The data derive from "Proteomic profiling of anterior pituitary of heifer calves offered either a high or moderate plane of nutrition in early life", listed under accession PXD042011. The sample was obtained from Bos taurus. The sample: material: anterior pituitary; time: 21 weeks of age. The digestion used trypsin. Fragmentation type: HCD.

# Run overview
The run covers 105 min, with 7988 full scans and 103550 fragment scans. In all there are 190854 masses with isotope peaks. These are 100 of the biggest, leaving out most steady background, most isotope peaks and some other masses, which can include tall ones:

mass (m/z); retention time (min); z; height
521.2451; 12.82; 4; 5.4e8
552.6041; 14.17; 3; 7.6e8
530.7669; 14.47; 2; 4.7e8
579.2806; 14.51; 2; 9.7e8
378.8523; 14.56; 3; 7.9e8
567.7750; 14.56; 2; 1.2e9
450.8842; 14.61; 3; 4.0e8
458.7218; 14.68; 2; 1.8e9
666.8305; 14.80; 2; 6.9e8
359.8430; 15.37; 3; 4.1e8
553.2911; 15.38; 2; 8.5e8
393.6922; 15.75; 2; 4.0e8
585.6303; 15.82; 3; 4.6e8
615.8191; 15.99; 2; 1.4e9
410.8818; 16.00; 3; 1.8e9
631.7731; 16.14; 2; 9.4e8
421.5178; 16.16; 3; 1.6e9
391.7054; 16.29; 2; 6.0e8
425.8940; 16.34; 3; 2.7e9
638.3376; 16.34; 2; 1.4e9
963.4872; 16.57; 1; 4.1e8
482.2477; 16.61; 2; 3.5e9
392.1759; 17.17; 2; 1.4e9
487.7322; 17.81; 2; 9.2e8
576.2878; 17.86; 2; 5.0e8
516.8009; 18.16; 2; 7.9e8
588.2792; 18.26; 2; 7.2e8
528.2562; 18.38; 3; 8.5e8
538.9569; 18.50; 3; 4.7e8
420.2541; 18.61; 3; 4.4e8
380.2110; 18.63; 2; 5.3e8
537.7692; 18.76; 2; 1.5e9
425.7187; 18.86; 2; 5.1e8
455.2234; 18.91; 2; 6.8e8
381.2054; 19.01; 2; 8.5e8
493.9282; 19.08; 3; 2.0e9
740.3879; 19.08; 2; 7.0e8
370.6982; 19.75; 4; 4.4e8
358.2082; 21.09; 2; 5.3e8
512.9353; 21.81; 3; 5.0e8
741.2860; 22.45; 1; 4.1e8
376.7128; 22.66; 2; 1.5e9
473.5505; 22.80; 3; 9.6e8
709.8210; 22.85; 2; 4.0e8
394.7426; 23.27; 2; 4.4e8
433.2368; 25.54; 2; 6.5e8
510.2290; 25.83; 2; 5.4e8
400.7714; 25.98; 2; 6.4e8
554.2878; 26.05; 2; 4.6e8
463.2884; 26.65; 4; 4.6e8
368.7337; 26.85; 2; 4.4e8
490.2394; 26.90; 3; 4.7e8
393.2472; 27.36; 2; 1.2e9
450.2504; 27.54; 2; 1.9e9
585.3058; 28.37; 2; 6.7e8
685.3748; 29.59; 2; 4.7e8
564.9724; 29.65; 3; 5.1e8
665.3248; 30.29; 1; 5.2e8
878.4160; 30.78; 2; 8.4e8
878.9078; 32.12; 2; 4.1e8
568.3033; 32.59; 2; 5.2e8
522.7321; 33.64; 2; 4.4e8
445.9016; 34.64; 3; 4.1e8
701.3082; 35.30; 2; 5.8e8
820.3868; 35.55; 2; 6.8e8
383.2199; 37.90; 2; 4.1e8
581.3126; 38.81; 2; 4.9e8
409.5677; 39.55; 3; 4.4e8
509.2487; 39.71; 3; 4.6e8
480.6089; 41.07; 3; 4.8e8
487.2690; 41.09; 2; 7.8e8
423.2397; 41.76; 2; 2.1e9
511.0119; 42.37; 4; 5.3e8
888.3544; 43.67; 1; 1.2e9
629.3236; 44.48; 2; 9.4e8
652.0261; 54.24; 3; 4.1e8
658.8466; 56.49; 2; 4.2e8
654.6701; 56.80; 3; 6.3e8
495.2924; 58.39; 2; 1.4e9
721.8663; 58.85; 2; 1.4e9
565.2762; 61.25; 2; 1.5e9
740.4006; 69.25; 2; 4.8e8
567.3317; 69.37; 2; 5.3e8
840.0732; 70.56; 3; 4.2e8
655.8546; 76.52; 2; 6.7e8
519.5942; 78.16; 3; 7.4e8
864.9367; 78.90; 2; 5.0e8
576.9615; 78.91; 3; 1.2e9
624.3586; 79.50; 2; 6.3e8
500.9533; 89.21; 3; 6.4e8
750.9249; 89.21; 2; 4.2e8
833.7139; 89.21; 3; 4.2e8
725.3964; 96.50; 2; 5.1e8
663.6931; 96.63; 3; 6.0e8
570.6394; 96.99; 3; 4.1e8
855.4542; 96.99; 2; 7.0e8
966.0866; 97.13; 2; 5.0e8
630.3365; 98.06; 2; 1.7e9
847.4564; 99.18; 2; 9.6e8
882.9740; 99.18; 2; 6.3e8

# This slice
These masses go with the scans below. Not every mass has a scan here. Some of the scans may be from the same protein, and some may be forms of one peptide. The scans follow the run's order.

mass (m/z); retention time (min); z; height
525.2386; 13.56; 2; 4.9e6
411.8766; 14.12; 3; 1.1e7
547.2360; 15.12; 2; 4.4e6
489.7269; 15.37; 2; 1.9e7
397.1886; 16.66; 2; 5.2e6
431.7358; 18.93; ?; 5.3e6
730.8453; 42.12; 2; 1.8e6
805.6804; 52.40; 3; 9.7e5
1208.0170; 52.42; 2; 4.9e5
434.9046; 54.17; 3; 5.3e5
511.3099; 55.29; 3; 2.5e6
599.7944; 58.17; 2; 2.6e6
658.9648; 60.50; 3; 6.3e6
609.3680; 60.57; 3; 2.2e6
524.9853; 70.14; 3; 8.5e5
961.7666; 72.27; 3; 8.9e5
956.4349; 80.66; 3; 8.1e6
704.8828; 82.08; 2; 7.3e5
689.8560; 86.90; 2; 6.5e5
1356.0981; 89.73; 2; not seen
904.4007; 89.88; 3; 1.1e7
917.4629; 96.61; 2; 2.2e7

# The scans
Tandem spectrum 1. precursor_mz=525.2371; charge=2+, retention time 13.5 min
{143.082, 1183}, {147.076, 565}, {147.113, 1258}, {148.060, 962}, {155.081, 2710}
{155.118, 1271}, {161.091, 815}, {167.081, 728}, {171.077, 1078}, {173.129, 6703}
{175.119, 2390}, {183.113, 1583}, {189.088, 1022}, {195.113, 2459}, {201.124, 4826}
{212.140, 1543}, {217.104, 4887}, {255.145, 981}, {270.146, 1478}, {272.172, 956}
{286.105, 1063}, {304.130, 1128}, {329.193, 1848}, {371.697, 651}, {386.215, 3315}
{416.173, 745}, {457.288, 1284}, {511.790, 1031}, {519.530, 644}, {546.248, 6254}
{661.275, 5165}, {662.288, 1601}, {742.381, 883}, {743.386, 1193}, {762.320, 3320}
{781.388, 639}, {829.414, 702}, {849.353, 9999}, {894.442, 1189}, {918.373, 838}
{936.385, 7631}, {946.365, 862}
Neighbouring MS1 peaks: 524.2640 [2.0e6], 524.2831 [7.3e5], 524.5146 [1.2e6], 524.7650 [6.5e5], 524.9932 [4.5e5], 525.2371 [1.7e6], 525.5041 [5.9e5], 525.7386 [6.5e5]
Ion assignments: 155.08 -> internal-GP, 161.09 -> internal-ST-CO, 171.08 -> internal-ST-H2O, 173.13 -> a2, 175.12 -> y1, 183.11 -> b2-H2O, 189.09 -> internal-ST, 201.12 -> b2, 255.15 -> y2-NH3, 270.15 -> b3-H2O, 272.17 -> y2, 329.19 -> y3, 386.22 -> y4, 416.17 -> y8-H2O(2+), 546.25 -> y5, 661.28 -> y6, 762.32 -> y7, 849.35 -> y8, 918.37 -> y9-H2O, 936.39 -> y9
Proposed sequence: LSSTDC(+57.02)GGPR (firm)

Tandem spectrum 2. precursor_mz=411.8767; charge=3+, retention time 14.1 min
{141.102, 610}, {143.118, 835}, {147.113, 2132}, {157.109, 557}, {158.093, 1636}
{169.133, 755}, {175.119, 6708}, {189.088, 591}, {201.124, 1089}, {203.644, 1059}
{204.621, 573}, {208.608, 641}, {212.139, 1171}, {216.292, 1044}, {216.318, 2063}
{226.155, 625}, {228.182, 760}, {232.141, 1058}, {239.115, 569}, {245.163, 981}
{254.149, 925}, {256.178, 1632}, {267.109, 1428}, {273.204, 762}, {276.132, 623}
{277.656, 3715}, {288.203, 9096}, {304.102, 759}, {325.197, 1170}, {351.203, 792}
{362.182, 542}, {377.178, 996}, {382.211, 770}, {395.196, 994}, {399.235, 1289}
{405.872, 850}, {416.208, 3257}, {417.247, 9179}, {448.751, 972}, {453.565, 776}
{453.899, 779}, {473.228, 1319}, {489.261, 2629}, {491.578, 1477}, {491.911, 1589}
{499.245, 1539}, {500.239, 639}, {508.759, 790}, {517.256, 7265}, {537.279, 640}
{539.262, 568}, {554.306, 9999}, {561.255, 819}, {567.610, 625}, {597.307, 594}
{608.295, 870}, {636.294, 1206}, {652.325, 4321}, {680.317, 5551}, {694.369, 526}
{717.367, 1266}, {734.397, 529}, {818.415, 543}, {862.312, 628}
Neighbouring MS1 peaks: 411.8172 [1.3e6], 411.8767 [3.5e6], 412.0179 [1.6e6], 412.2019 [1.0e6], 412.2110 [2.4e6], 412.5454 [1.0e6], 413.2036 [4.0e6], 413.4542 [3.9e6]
Ion assignments: 157.11 -> y1-H2O, 158.09 -> y1-NH3, 175.12 -> y1, 208.61 -> b3(2+), 228.18 -> a2, 239.12 -> internal-HE-CO, 256.18 -> b2, 267.11 -> internal-HE, 277.66 -> y4(2+), 288.20 -> y2, 399.24 -> y3-H2O, 405.87 -> prec-H2O(3+), 416.21 -> b3, 417.25 -> y3, 489.26 -> a4, 499.25 -> b4-H2O, 517.26 -> b4, 537.28 -> y4-NH3, 539.26 -> y8(2+), 554.31 -> y4, 652.33 -> a5, 680.32 -> b5, 717.37 -> y5, 818.42 -> y6
Proposed sequence: RVC(+57.02)TYHELR (firm)

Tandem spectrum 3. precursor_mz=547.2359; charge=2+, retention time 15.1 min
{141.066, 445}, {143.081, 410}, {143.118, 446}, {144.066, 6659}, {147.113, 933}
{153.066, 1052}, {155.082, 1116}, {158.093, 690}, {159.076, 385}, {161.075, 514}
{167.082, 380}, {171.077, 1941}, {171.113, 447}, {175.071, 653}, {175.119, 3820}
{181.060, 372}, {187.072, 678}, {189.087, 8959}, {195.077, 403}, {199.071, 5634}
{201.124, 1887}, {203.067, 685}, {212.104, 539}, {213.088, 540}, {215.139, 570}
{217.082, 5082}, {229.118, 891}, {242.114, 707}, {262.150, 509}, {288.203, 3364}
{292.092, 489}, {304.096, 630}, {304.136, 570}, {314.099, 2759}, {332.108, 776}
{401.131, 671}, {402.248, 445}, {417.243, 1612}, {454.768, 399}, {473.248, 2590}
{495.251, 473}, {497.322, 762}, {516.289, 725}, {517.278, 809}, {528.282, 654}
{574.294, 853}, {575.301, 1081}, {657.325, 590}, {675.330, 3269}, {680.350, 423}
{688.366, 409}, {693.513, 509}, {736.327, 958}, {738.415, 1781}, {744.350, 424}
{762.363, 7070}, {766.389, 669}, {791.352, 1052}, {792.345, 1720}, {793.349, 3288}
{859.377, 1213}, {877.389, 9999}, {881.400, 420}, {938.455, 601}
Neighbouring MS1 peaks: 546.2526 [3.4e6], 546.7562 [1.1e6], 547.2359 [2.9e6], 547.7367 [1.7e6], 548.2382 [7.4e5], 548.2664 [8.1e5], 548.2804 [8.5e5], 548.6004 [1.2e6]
Ion assignments: 158.09 -> y1-NH3, 175.07 -> internal-DS-CO, 175.12 -> y1, 189.09 -> a2, 199.07 -> b2-H2O, 203.07 -> internal-DS, 217.08 -> b2, 288.20 -> y2, 314.10 -> b3-H2O, 332.11 -> b3, 401.13 -> b4-H2O, 417.24 -> y3, 528.28 -> y4-H2O, 657.33 -> y5-H2O, 675.33 -> y5, 744.35 -> y6-H2O, 762.36 -> y6, 859.38 -> y7-H2O, 877.39 -> y7
Proposed sequence: DTDSEEEIR (firm)

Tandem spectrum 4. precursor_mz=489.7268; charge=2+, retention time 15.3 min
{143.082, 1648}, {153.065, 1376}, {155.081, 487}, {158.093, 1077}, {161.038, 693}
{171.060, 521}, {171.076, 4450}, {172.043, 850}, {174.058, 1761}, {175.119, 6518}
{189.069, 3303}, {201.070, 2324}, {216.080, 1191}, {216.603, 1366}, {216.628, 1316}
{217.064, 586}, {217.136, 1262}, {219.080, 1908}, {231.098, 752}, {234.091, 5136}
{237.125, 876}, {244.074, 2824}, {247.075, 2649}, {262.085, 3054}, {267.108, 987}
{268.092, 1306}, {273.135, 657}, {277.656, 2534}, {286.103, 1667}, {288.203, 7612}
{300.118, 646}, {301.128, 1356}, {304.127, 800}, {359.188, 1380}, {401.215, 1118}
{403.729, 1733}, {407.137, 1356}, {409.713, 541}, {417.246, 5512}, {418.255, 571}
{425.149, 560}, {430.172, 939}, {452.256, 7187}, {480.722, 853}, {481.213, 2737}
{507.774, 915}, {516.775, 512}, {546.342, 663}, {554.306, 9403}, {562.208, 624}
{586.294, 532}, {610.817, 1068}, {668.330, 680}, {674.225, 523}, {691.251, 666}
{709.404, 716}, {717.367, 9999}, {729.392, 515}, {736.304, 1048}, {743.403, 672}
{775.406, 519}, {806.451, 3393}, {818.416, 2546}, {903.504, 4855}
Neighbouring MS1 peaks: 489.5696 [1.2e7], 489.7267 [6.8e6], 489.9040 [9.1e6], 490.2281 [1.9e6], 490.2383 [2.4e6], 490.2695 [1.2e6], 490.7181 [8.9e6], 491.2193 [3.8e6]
Against scan 2, the neutral mass is about 255.17 Da lighter. Recurring here: that scan's y1, y2, y3, y4, y4(2+), y5 and y6. Shifted by that mass: scan 2's b4 to 262.09 (b2 here), b5 to 425.15 (b3 here).
Ion assignments: 158.09 -> y1-NH3, 175.12 -> y1, 234.09 -> a2, 244.07 -> b2-H2O, 262.09 -> b2, 267.11 -> internal-HE, 273.14 -> internal-YH-CO, 277.66 -> y4(2+), 288.20 -> y2, 301.13 -> internal-YH, 359.19 -> y5(2+), 407.14 -> b3-H2O, 409.71 -> y6(2+), 417.25 -> y3, 425.15 -> b3, 430.17 -> internal-YHE, 480.72 -> prec-H2O(2+), 481.21 -> prec-NH3(2+), 554.31 -> y4, 562.21 -> b4, 691.25 -> b5, 717.37 -> y5, 818.42 -> y6
Proposed sequence: C(+57.02)TYHELR (firm)

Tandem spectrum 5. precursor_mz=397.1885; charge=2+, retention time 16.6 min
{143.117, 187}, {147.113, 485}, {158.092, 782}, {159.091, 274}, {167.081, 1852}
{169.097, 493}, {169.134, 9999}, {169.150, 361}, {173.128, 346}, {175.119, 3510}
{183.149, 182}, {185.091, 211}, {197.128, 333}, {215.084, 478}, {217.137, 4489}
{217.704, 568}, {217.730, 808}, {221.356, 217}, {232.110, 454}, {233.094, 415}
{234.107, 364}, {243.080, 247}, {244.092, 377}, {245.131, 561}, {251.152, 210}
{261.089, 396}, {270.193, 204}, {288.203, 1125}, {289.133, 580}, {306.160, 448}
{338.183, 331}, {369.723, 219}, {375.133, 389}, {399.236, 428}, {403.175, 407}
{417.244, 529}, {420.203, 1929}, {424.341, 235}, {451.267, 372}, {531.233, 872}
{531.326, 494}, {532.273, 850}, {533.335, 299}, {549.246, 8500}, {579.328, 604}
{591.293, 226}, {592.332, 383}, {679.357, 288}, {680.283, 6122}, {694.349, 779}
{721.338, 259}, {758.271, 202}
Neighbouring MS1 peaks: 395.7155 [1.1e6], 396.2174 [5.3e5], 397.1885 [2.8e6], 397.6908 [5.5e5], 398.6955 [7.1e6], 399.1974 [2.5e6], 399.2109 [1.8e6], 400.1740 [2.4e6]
Ion assignments: 158.09 -> y1-NH3, 175.12 -> y1, 217.14 -> a2, 244.09 -> internal-EGG, 245.13 -> b2, 289.13 -> y2-NH3, 306.16 -> y2, 375.13 -> internal-EGGM, 403.18 -> y4-NH3, 420.20 -> y4, 531.23 -> y5-H2O, 549.25 -> y5
Proposed sequence: MLEGGMR (good)

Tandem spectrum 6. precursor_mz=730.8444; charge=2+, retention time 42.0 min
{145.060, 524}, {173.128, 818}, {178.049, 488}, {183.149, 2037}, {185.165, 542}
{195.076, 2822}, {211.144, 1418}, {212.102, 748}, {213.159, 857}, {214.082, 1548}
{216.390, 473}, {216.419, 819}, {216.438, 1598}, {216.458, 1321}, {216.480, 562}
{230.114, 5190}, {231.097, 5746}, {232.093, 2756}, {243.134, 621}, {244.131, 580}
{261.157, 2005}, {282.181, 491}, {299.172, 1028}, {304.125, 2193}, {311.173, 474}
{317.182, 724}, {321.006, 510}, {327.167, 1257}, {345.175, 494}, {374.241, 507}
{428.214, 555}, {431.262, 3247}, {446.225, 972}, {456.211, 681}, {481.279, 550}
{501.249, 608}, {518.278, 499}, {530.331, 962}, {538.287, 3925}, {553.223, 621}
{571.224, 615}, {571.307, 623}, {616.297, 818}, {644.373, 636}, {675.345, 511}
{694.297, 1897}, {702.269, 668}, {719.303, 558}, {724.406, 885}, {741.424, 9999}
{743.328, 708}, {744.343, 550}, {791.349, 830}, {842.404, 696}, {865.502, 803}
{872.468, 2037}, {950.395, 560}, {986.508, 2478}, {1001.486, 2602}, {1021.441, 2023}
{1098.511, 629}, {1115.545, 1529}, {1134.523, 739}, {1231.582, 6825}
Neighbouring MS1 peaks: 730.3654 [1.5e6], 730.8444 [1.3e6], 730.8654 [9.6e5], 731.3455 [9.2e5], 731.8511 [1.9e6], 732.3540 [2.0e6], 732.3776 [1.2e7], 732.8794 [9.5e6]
Ion assignments: 212.10 -> b2-H2O, 230.11 -> b2, 231.10 -> y2, 282.18 -> internal-PLA, 299.17 -> a3, 327.17 -> b3, 538.29 -> y5, 616.30 -> y11(2+), 675.35 -> y6, 694.30 -> internal-PLAC(+57.02)DH, 950.40 -> y8, 1021.44 -> y9, 1134.52 -> y10, 1231.58 -> y11
Proposed sequence: TQPLAC(+57.02)DHPPLPD (firm)

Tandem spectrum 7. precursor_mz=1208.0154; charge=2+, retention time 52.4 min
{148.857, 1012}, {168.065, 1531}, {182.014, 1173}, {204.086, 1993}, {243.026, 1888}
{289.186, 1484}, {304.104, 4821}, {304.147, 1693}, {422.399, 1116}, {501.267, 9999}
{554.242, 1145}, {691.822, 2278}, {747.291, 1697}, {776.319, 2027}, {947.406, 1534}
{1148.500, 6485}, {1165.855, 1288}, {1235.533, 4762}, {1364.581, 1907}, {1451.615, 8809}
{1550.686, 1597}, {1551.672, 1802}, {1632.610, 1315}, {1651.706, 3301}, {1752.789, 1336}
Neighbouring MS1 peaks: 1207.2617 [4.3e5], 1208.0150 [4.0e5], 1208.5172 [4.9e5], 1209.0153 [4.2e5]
Ion assignments: 289.19 -> y3, 501.27 -> y5, 747.29 -> b7-NH3, 776.32 -> y7, 947.41 -> b9-NH3, 1148.50 -> y10, 1235.53 -> y11, 1364.58 -> b13, 1451.62 -> y13, 1550.69 -> y14, 1651.71 -> y15, 1752.79 -> y16
Proposed sequence: GISC(+57.02)MNTTVSESPFQC(+57.02)DPDAAK (good)

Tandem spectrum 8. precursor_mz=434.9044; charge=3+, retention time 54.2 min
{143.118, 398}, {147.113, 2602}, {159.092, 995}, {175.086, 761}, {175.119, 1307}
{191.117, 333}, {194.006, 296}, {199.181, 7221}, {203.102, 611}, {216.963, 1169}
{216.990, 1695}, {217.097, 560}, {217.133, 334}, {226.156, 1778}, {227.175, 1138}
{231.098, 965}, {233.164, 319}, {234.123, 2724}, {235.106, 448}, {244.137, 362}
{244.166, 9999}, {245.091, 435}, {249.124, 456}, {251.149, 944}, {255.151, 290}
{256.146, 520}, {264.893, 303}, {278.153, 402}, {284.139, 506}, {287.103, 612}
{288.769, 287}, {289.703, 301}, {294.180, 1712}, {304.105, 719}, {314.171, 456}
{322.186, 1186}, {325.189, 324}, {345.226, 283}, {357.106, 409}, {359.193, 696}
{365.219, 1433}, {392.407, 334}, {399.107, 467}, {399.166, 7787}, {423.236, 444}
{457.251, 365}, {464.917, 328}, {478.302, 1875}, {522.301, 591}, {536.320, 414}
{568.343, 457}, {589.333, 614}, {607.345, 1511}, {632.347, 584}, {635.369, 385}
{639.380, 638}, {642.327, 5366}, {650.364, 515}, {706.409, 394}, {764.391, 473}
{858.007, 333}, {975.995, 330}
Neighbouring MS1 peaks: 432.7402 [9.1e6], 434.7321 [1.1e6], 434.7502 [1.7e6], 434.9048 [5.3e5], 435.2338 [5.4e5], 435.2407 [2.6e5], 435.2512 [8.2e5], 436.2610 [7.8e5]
Ion assignments: 175.12 -> y1, 251.15 -> b2, 322.19 -> b3, 423.24 -> b4, 522.30 -> b5, 536.32 -> y4, 632.35 -> y5-H2O, 650.36 -> y5
Proposed sequence: LHATVMNTLFR (good)

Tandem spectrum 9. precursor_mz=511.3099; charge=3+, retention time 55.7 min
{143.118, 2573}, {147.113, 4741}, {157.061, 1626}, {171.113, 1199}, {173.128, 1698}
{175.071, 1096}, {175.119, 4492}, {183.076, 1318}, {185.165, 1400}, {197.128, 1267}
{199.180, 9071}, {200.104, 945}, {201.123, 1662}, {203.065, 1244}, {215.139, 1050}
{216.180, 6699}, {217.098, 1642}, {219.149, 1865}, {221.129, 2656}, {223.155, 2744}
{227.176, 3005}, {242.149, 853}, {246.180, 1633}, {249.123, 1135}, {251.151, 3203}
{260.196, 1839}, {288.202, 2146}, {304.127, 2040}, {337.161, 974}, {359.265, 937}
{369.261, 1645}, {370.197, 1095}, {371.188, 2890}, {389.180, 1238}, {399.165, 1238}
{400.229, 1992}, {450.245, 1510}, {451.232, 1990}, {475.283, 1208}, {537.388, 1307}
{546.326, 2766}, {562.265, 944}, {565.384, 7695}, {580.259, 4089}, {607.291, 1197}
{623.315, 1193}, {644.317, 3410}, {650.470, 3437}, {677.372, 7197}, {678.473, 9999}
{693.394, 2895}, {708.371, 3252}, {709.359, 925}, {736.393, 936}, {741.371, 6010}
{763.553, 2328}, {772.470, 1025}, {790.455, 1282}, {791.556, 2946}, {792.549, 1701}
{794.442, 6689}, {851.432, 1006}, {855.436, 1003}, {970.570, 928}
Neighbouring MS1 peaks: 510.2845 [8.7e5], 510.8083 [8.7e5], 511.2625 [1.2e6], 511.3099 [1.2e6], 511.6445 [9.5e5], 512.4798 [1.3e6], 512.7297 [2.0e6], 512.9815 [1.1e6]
Ion assignments: 175.12 -> y1, 369.26 -> b3, 371.19 -> y6(2+), 400.23 -> y3, 537.39 -> a5, 565.38 -> b5, 644.32 -> y5, 650.47 -> a6, 677.37 -> y6-CH4SO, 678.47 -> b6, 741.37 -> y6, 763.55 -> a7, 790.46 -> y7-CH4SO, 791.56 -> b7
Proposed sequence: RVLPVILPPM(+15.99)PQR (firm)
Further peaks fit a co-eluting peptide: LLTFASQLK/2 at m/z 510.81, with 147.11 -> y1, 227.18 -> b2, 260.20 -> y2, 475.28 -> y4, 546.33 -> b5, 693.39 -> y6, 794.44 -> y7

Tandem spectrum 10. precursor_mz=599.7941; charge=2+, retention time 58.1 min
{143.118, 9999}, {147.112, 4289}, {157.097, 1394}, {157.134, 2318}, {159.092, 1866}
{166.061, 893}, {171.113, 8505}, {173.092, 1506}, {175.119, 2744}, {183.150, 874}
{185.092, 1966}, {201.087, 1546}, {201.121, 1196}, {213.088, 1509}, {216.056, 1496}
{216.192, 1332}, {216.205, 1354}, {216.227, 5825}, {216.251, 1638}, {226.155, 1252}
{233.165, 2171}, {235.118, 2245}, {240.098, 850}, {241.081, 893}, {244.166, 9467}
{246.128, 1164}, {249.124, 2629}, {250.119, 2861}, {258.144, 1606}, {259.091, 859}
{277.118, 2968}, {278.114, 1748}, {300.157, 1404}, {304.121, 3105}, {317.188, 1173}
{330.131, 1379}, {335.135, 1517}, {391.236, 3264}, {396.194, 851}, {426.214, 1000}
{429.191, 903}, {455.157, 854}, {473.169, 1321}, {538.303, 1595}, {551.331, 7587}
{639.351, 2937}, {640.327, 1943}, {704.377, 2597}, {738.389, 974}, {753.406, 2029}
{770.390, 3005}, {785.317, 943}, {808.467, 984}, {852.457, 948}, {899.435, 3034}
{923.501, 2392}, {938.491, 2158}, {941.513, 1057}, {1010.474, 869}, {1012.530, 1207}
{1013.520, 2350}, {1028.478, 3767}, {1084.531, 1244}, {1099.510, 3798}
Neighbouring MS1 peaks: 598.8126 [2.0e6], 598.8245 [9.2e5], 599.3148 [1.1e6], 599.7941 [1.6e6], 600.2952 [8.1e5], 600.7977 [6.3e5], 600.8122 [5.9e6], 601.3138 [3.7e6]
Ion assignments: 143.12 -> a2, 147.11 -> y1, 171.11 -> b2, 226.16 -> y2-H2O, 244.17 -> y2, 300.16 -> b3, 330.13 -> internal-AEE, 391.24 -> y3, 396.19 -> internal-TFF, 538.30 -> y4, 639.35 -> y5, 770.39 -> y6, 899.44 -> y7, 1010.47 -> y8-H2O, 1028.48 -> y8, 1099.51 -> y9
Proposed sequence: VAEEMTFFPK (firm)

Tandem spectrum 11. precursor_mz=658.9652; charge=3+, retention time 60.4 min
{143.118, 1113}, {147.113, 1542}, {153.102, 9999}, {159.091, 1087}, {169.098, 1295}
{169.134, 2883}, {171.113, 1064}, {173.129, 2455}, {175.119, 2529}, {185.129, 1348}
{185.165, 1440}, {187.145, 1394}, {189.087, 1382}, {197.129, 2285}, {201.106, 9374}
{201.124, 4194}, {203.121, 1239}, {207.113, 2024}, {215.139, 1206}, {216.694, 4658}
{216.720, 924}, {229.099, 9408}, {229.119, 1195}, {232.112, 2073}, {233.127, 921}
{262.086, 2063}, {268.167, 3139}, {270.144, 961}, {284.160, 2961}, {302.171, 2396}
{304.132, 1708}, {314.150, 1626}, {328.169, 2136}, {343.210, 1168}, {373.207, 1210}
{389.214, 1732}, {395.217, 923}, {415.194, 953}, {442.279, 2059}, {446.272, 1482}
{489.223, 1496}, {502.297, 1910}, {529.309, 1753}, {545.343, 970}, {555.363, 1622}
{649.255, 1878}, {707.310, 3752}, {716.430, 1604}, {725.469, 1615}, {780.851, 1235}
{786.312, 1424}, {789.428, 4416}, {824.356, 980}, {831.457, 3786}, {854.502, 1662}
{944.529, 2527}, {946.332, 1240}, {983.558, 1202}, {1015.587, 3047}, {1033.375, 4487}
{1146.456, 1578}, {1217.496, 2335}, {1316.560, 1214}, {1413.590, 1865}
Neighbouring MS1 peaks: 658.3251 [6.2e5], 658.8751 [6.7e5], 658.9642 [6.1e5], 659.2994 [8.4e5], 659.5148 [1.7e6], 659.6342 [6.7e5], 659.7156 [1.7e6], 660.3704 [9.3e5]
Ion assignments: 175.12 -> y1, 201.11 -> a2, 229.10 -> b2, 268.17 -> internal-PVA, 328.17 -> b3, 415.19 -> b4, 489.22 -> y4, 649.26 -> y5, 707.31 -> y12(2+), 780.85 -> y13(2+), 786.31 -> y6, 824.36 -> y14(2+), 946.33 -> y7, 1033.38 -> y8, 1146.46 -> y9, 1217.50 -> y10, 1316.56 -> y11, 1413.59 -> y12
Proposed sequence: PMVSFPVALSC(+57.02)HC(+57.02)GPC(+57.02)R (firm)

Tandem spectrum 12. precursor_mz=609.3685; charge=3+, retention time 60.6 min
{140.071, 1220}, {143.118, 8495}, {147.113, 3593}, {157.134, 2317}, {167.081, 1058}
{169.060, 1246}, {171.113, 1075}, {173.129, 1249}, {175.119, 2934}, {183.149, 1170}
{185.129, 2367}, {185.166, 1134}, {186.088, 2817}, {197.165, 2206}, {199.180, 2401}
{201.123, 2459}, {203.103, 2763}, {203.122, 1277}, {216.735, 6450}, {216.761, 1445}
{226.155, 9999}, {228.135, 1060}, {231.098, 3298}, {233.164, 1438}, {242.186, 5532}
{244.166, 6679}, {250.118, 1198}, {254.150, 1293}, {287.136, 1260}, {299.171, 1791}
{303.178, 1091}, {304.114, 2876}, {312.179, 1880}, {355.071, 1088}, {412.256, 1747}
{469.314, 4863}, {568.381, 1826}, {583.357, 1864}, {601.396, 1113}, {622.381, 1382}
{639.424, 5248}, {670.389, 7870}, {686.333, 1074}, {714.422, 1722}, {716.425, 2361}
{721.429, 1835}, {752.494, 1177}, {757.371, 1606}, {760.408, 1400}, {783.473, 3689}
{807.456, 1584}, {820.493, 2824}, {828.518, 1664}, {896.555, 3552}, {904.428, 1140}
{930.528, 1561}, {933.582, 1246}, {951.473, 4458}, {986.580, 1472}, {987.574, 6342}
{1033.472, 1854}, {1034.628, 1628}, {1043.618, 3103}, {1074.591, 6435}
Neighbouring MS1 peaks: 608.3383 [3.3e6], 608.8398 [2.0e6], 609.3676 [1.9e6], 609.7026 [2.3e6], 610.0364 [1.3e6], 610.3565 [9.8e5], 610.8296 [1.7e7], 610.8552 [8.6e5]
Ion assignments: 147.11 -> y1, 226.16 -> y2-H2O, 244.17 -> y2, 299.17 -> internal-LNA, 412.26 -> internal-ILNA, 469.31 -> y4, 568.38 -> b5, 583.36 -> y5, 622.38 -> b12(2+), 639.42 -> b6, 670.39 -> y6, 752.49 -> b7, 783.47 -> y7, 896.56 -> b9, 987.57 -> y9, 1043.62 -> b10, 1074.59 -> y10
Proposed sequence: KVILNALSGFISNPKPK (firm)
Further peaks fit a co-eluting peptide: GQTLVVQFTVK/2 at m/z 610.36, with 186.09 -> b2, 287.14 -> b3, 721.43 -> y6, 820.49 -> y7, 933.58 -> y8, 1034.63 -> y9

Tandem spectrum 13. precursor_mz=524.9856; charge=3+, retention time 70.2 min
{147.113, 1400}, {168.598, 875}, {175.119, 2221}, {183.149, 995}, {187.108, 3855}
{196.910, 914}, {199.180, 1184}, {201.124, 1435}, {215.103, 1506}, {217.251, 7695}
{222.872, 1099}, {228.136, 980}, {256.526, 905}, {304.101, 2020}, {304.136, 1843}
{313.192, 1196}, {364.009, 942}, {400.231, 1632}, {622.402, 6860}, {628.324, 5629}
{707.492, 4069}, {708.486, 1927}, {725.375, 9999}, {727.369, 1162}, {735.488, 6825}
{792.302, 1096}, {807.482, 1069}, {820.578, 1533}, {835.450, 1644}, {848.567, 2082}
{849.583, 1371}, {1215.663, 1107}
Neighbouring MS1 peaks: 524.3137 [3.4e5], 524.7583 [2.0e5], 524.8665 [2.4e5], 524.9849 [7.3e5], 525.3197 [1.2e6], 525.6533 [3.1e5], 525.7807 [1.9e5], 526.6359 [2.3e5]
Ion assignments: 175.12 -> y1, 400.23 -> y3, 622.40 -> b5, 628.32 -> y5, 707.49 -> a6, 725.38 -> y6, 735.49 -> b6, 820.58 -> a7, 848.57 -> b7
Proposed sequence: (+57.02)-RVLPVILPPMPQR (fair)

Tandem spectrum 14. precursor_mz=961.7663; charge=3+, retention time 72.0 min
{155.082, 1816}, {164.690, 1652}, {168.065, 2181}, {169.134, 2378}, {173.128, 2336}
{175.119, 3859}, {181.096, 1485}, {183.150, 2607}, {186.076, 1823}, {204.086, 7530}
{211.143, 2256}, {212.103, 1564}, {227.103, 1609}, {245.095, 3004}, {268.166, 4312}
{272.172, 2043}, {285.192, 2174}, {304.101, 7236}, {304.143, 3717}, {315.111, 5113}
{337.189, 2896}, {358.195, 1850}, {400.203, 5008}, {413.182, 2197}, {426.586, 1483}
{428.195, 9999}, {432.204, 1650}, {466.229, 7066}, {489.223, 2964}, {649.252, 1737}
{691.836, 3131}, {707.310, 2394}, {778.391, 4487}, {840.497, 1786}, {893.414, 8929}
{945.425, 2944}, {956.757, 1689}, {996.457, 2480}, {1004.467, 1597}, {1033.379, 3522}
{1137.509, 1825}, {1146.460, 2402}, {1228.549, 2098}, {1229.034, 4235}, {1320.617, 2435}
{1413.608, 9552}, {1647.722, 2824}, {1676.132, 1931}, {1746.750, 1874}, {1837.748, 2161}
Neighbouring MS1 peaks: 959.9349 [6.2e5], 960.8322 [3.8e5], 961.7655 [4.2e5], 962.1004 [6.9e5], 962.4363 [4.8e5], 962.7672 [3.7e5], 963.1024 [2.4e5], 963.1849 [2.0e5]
Against scan 11, this peptide measures about 908.40 Da heavier. Shared peaks include that scan's y1, y4, y5, y8, y9, y12 and y12(2+). Shifted by that mass: scan 11's b2 to 1137.51 (b11 here).
Ion assignments: 155.08 -> internal-PG, 175.12 -> y1, 183.15 -> a2, 211.14 -> b2, 245.10 -> internal-PM(+15.99), 268.17 -> b3, 315.11 -> internal-PGC(+57.02), 400.20 -> a4, 428.20 -> b4, 432.20 -> y3, 466.23 -> internal-PPGVD, 489.22 -> y4, 649.25 -> y5, 707.31 -> y12(2+), 778.39 -> b8, 893.41 -> b9, 1033.38 -> y8, 1137.51 -> b11, 1146.46 -> y9, 1228.55 -> y22(2+), 1413.61 -> y12, 1647.72 -> y14
Proposed sequence: LPGC(+57.02)PPGVDPM(+15.99)VSFPVALSC(+57.02)HC(+57.02)GPC(+57.02)R (firm)

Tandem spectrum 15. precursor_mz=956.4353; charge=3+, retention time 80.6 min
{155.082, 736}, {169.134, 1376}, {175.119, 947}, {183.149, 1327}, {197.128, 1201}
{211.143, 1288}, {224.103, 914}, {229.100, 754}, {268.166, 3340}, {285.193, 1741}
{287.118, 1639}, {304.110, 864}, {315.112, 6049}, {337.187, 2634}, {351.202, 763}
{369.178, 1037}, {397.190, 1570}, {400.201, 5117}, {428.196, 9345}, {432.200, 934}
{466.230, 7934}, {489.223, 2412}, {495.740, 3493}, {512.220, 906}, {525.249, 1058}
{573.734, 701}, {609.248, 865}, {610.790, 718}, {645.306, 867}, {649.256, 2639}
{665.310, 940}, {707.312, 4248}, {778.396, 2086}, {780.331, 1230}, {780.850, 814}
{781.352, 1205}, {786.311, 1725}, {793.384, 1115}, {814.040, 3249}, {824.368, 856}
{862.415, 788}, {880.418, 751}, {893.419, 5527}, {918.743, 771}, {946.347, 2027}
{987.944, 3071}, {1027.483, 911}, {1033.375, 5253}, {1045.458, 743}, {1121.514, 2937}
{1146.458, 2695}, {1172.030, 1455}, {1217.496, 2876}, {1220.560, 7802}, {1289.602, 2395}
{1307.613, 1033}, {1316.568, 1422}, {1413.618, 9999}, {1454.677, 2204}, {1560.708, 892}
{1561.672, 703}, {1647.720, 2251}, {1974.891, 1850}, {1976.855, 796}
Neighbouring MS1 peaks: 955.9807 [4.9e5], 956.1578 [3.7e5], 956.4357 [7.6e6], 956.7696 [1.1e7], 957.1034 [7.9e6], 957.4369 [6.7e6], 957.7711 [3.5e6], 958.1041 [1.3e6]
Against scan 14, this peptide measures about 15.99 Da lighter. The peaks in common include scan 14's y3, y4, y5, y8, y9, y12, y12(2+) and y14. Moved by the same mass: that scan's b11 to 1121.51.
Ion assignments: 155.08 -> internal-PG, 169.13 -> internal-PV-CO, 175.12 -> y1, 183.15 -> a2, 197.13 -> internal-PV, 211.14 -> b2, 229.10 -> internal-PM, 268.17 -> b3, 315.11 -> internal-PGC(+57.02), 351.20 -> internal-PPGV, 369.18 -> internal-PGVD, 400.20 -> a4, 428.20 -> b4, 432.20 -> y3, 466.23 -> internal-PPGVD, 489.22 -> y4, 525.25 -> b5, 573.73 -> y9(2+), 609.25 -> y10(2+), 649.26 -> y5, 707.31 -> y12(2+), 778.40 -> b8, 780.85 -> y13(2+), 781.35 -> y13(2+) M+1, 786.31 -> y6, 824.37 -> y14(2+), 893.42 -> b9, 918.74 -> y25(3+), 946.35 -> y7, 987.94 -> y17(2+), 1033.38 -> y8, 1045.46 -> y18(2+), 1121.51 -> b11, 1146.46 -> y9, 1172.03 -> y21(2+), 1217.50 -> y10, 1289.60 -> b13-H2O, 1307.61 -> b13, 1316.57 -> y11, 1413.62 -> y12, 1454.68 -> b14, 1647.72 -> y14, 1974.89 -> y17
Proposed sequence: LPGC(+57.02)PPGVDPMVSFPVALSC(+57.02)HC(+57.02)GPC(+57.02)R (fair); or PLGC(+57.02)PPGVDPMVSFPVALSC(+57.02)HC(+57.02)GPC(+57.02)R (speculative)
The order of two neighbouring residues is in doubt.

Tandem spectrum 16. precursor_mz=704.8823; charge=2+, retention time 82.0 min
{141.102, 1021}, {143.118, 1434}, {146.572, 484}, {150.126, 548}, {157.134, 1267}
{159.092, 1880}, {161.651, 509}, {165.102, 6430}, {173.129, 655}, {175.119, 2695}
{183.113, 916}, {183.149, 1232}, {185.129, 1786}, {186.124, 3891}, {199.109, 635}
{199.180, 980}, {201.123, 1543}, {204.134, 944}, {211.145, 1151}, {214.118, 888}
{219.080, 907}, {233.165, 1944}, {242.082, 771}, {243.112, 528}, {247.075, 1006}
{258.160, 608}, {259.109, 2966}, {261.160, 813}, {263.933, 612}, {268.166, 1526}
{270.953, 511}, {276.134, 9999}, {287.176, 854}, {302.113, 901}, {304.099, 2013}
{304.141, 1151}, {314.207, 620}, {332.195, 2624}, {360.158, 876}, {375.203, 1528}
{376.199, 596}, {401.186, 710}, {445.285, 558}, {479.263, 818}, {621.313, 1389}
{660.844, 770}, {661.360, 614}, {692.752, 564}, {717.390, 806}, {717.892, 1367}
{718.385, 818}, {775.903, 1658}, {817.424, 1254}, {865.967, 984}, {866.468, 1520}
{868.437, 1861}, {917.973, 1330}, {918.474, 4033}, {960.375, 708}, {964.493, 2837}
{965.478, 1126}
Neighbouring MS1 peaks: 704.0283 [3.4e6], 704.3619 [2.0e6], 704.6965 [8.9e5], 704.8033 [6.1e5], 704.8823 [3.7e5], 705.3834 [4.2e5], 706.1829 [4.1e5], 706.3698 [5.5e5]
Ion assignments: 157.13 -> a2, 175.12 -> y1, 185.13 -> b2, 332.20 -> b3, 375.20 -> y3, 445.29 -> b4, 660.84 -> y12-NH3(2+), 817.42 -> y8, 964.49 -> y9
Proposed sequence: AIFIFLSNAGAER (firm)

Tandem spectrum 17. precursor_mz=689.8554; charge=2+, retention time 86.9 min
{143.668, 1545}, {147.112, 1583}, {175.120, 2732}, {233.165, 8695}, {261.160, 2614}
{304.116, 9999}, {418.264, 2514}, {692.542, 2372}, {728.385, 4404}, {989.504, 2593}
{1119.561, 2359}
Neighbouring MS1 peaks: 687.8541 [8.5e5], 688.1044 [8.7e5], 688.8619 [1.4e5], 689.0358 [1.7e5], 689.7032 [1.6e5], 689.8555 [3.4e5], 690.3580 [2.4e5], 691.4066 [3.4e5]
Ion assignments: 147.11 -> y1, 233.17 -> a2, 261.16 -> b2, 418.26 -> y4, 989.50 -> y8
Proposed sequence: LFENFYFGTLK (firm)

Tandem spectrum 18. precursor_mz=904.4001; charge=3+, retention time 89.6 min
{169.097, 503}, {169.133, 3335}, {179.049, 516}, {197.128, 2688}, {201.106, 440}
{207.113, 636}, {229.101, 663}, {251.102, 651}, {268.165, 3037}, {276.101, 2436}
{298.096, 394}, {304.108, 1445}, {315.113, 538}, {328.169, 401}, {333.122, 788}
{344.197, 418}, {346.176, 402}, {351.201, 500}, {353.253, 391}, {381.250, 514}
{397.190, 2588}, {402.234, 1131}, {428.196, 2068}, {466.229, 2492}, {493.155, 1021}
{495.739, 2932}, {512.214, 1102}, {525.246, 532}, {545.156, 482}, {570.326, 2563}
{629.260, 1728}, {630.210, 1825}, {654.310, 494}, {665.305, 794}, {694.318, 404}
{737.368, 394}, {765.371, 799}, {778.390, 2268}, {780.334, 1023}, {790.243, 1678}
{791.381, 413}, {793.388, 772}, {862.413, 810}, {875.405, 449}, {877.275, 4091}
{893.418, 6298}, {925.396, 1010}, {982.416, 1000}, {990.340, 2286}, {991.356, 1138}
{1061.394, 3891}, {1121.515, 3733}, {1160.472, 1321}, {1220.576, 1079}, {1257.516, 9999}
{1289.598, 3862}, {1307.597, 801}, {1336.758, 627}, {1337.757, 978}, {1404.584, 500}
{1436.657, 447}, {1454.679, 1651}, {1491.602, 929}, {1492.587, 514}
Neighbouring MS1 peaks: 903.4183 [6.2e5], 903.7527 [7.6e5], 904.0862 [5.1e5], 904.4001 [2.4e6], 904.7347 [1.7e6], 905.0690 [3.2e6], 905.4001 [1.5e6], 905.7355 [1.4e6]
Against scan 14, this peptide measures about 172.10 Da lighter. Shared peaks include scan 14's b3, b4, b8 and b9.
Ion assignments: 169.13 -> internal-PV-CO, 179.05 -> y1, 197.13 -> internal-PV, 201.11 -> internal-PM-CO, 229.10 -> internal-PM, 268.17 -> b3, 276.10 -> y2, 298.10 -> internal-C(+57.02)H, 315.11 -> y3-H2O, 328.17 -> internal-PMV, 333.12 -> y3, 344.20 -> internal-FPV, 351.20 -> internal-PPGV, 381.25 -> internal-PVAL, 428.20 -> b4, 466.23 -> internal-PPGVD, 493.16 -> y4, 525.25 -> b5, 545.16 -> internal-SC(+57.02)HC(+57.02), 629.26 -> y11(2+), 630.21 -> y5, 778.39 -> b8, 790.24 -> y6, 875.41 -> b9-H2O, 877.28 -> y7, 893.42 -> b9, 1061.39 -> y9, 1121.52 -> b11, 1160.47 -> y10, 1220.58 -> b12, 1257.52 -> y11, 1289.60 -> b13-H2O, 1307.60 -> b13, 1404.58 -> y12, 1436.66 -> b14-H2O, 1454.68 -> b14, 1491.60 -> y13
Proposed sequence: LPGC(+57.02)PPGVDPMVSFPVALSC(+57.02)HC(+57.02)GPC(+57.02) (good)

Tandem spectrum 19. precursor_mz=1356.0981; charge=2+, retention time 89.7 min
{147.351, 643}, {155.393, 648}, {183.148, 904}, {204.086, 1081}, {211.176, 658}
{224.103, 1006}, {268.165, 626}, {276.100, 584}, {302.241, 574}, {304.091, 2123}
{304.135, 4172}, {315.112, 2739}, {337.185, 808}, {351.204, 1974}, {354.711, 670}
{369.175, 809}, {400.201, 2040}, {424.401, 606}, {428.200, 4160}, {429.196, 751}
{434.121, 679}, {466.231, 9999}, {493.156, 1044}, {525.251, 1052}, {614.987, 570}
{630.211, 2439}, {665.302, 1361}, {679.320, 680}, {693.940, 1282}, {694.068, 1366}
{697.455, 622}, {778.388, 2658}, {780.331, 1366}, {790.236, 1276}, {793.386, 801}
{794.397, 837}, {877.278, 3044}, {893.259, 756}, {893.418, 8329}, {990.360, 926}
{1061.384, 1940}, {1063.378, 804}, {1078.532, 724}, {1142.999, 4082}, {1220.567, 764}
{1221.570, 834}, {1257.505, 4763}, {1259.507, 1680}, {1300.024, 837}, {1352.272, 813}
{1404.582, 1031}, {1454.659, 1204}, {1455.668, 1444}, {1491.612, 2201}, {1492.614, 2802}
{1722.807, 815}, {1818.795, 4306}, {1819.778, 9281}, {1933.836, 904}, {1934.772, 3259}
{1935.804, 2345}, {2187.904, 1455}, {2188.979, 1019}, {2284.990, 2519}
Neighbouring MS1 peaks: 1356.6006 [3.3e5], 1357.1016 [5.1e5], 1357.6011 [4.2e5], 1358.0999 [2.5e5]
Same neutral mass as scan 18, in a different charge state and at about the same time. Recurring here: that scan's y4, y5, y6, y7, y9, y11, y12 and y13.
Ion assignments: 183.15 -> a2, 268.17 -> b3, 276.10 -> y2, 315.11 -> y3-H2O, 351.20 -> internal-PPGV, 369.18 -> internal-PGVD, 400.20 -> a4, 428.20 -> b4, 466.23 -> internal-PPGVD, 493.16 -> y4, 525.25 -> b5, 630.21 -> y5, 679.32 -> b7, 778.39 -> b8, 790.24 -> y6, 877.28 -> y7, 893.42 -> b9, 990.36 -> y8, 1061.38 -> y9, 1220.57 -> b12, 1221.57 -> b12 M+1, 1257.51 -> y11, 1404.58 -> y12, 1454.66 -> b14, 1455.67 -> b14 M+1, 1491.61 -> y13, 1492.61 -> y13 M+1, 1818.80 -> y16, 1933.84 -> y17
Proposed sequence: LPGC(+57.02)PPGVDPMVSFPVALSC(+57.02)HC(+57.02)GPC(+57.02) (firm)

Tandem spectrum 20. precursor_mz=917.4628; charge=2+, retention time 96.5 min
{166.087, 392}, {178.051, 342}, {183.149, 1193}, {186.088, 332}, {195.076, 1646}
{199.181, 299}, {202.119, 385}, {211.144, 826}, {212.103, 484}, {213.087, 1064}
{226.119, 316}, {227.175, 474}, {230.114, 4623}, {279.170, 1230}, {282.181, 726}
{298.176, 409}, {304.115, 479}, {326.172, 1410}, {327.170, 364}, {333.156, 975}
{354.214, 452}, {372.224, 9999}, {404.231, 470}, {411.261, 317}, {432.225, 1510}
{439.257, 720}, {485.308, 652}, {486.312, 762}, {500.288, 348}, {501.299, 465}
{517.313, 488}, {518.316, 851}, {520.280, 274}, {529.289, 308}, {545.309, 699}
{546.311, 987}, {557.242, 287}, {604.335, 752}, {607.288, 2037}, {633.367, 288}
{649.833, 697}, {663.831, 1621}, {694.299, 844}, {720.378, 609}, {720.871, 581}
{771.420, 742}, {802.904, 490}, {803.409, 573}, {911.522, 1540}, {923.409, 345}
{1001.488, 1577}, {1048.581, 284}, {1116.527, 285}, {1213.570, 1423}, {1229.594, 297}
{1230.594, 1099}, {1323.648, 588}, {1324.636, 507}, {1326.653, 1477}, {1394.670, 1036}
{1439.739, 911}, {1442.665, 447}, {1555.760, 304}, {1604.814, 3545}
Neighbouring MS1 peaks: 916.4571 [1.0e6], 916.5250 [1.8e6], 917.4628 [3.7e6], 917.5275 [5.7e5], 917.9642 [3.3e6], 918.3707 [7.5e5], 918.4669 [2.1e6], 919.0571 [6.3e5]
Compared with scan 6, the neutral mass is about 373.24 Da heavier. Shared peaks include scan 6's b2 and b3. Moved by the same mass: scan 6's y2 to 604.34 (y5 here), y5 to 911.52 (y8 here), y6 to 1048.58 (y9 here), y8 to 1323.65 (y11 here), y9 to 1394.67 (y12 here).
Ion assignments: 166.09 -> y1, 202.12 -> a2, 212.10 -> b2-H2O, 213.09 -> b2-NH3, 230.11 -> b2, 279.17 -> y2, 282.18 -> internal-PLA, 326.17 -> internal-LPD, 327.17 -> b3, 439.26 -> internal-LPDI, 520.28 -> internal-PPLPD, 557.24 -> internal-PLAC(+57.02)D, 604.34 -> y5, 607.29 -> b11-NH3(2+), 694.30 -> internal-PLAC(+57.02)DH, 802.90 -> y14(2+), 803.41 -> y14(2+) M+1, 911.52 -> y8, 923.41 -> b8, 1048.58 -> y9, 1213.57 -> b11-NH3, 1230.59 -> b11, 1323.65 -> y11, 1394.67 -> y12, 1442.67 -> b13, 1555.76 -> b14, 1604.81 -> y14
Proposed sequence: TQPLAC(+57.02)DHPPLPDILF (firm)

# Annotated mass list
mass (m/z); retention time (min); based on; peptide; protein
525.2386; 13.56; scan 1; LSSTDC(+57.02)GGPR; LHB
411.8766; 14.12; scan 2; RVC(+57.02)TYHELR; LHB
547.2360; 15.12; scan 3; DTDSEEEIR; CALM
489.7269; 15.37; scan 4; C(+57.02)TYHELR; LHB
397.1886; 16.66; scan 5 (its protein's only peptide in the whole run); MLEGGMR; CPA5 (rests on one peptide)
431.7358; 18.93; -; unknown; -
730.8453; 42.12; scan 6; TQPLAC(+57.02)DHPPLPD; LHB
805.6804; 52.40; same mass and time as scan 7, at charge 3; GISC(+57.02)MNTTVSESPFQC(+57.02)DPDAAK; PPA1
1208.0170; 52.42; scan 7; GISC(+57.02)MNTTVSESPFQC(+57.02)DPDAAK; PPA1
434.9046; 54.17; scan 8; LHATVMNTLFR; ASCC1
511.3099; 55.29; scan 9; RVLPVILPPM(+15.99)PQR; LHB
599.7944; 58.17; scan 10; VAEEMTFFPK; TOR1A
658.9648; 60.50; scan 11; PMVSFPVALSC(+57.02)HC(+57.02)GPC(+57.02)R; LHB
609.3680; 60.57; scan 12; KVILNALSGFISNPKPK; TOR1A
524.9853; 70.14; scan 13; (+57.02)-RVLPVILPPMPQR (uncertain); LHB, if the peptide is right
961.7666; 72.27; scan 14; LPGC(+57.02)PPGVDPM(+15.99)VSFPVALSC(+57.02)HC(+57.02)GPC(+57.02)R; LHB
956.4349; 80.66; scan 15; LPGC(+57.02)PPGVDPMVSFPVALSC(+57.02)HC(+57.02)GPC(+57.02)R (uncertain); LHB, if the peptide is right
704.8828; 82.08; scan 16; AIFIFLSNAGAER; TOR1A
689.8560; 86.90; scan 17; LFENFYFGTLK; ASCC1
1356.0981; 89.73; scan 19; LPGC(+57.02)PPGVDPMVSFPVALSC(+57.02)HC(+57.02)GPC(+57.02); LHB
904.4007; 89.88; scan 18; LPGC(+57.02)PPGVDPMVSFPVALSC(+57.02)HC(+57.02)GPC(+57.02); LHB
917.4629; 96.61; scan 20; TQPLAC(+57.02)DHPPLPDILF; LHB

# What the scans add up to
- Scans 1, 2, 4, 6, 9, 11, 14, 18, 19 and 20: 9 peptides of Lutropin subunit beta (LHB, P04651). These scans cover residues 63-83 and 89-140 of its 141 residues. Scans 13 and 15 may belong here too.
- Scans 8 and 17: 2 peptides of Activating signal cointegrator 1 complex subunit 1 (ASCC1, A0AAA9S3D4). These scans cover residues 318-328 and 362-372 of its 399 residues.
- Scans 10, 12 and 16: 3 peptides of Torsin-1A (TOR1A, A0A3Q1MQM0). These scans cover residues 117-133, 241-253 and 340-349 of its 372 residues.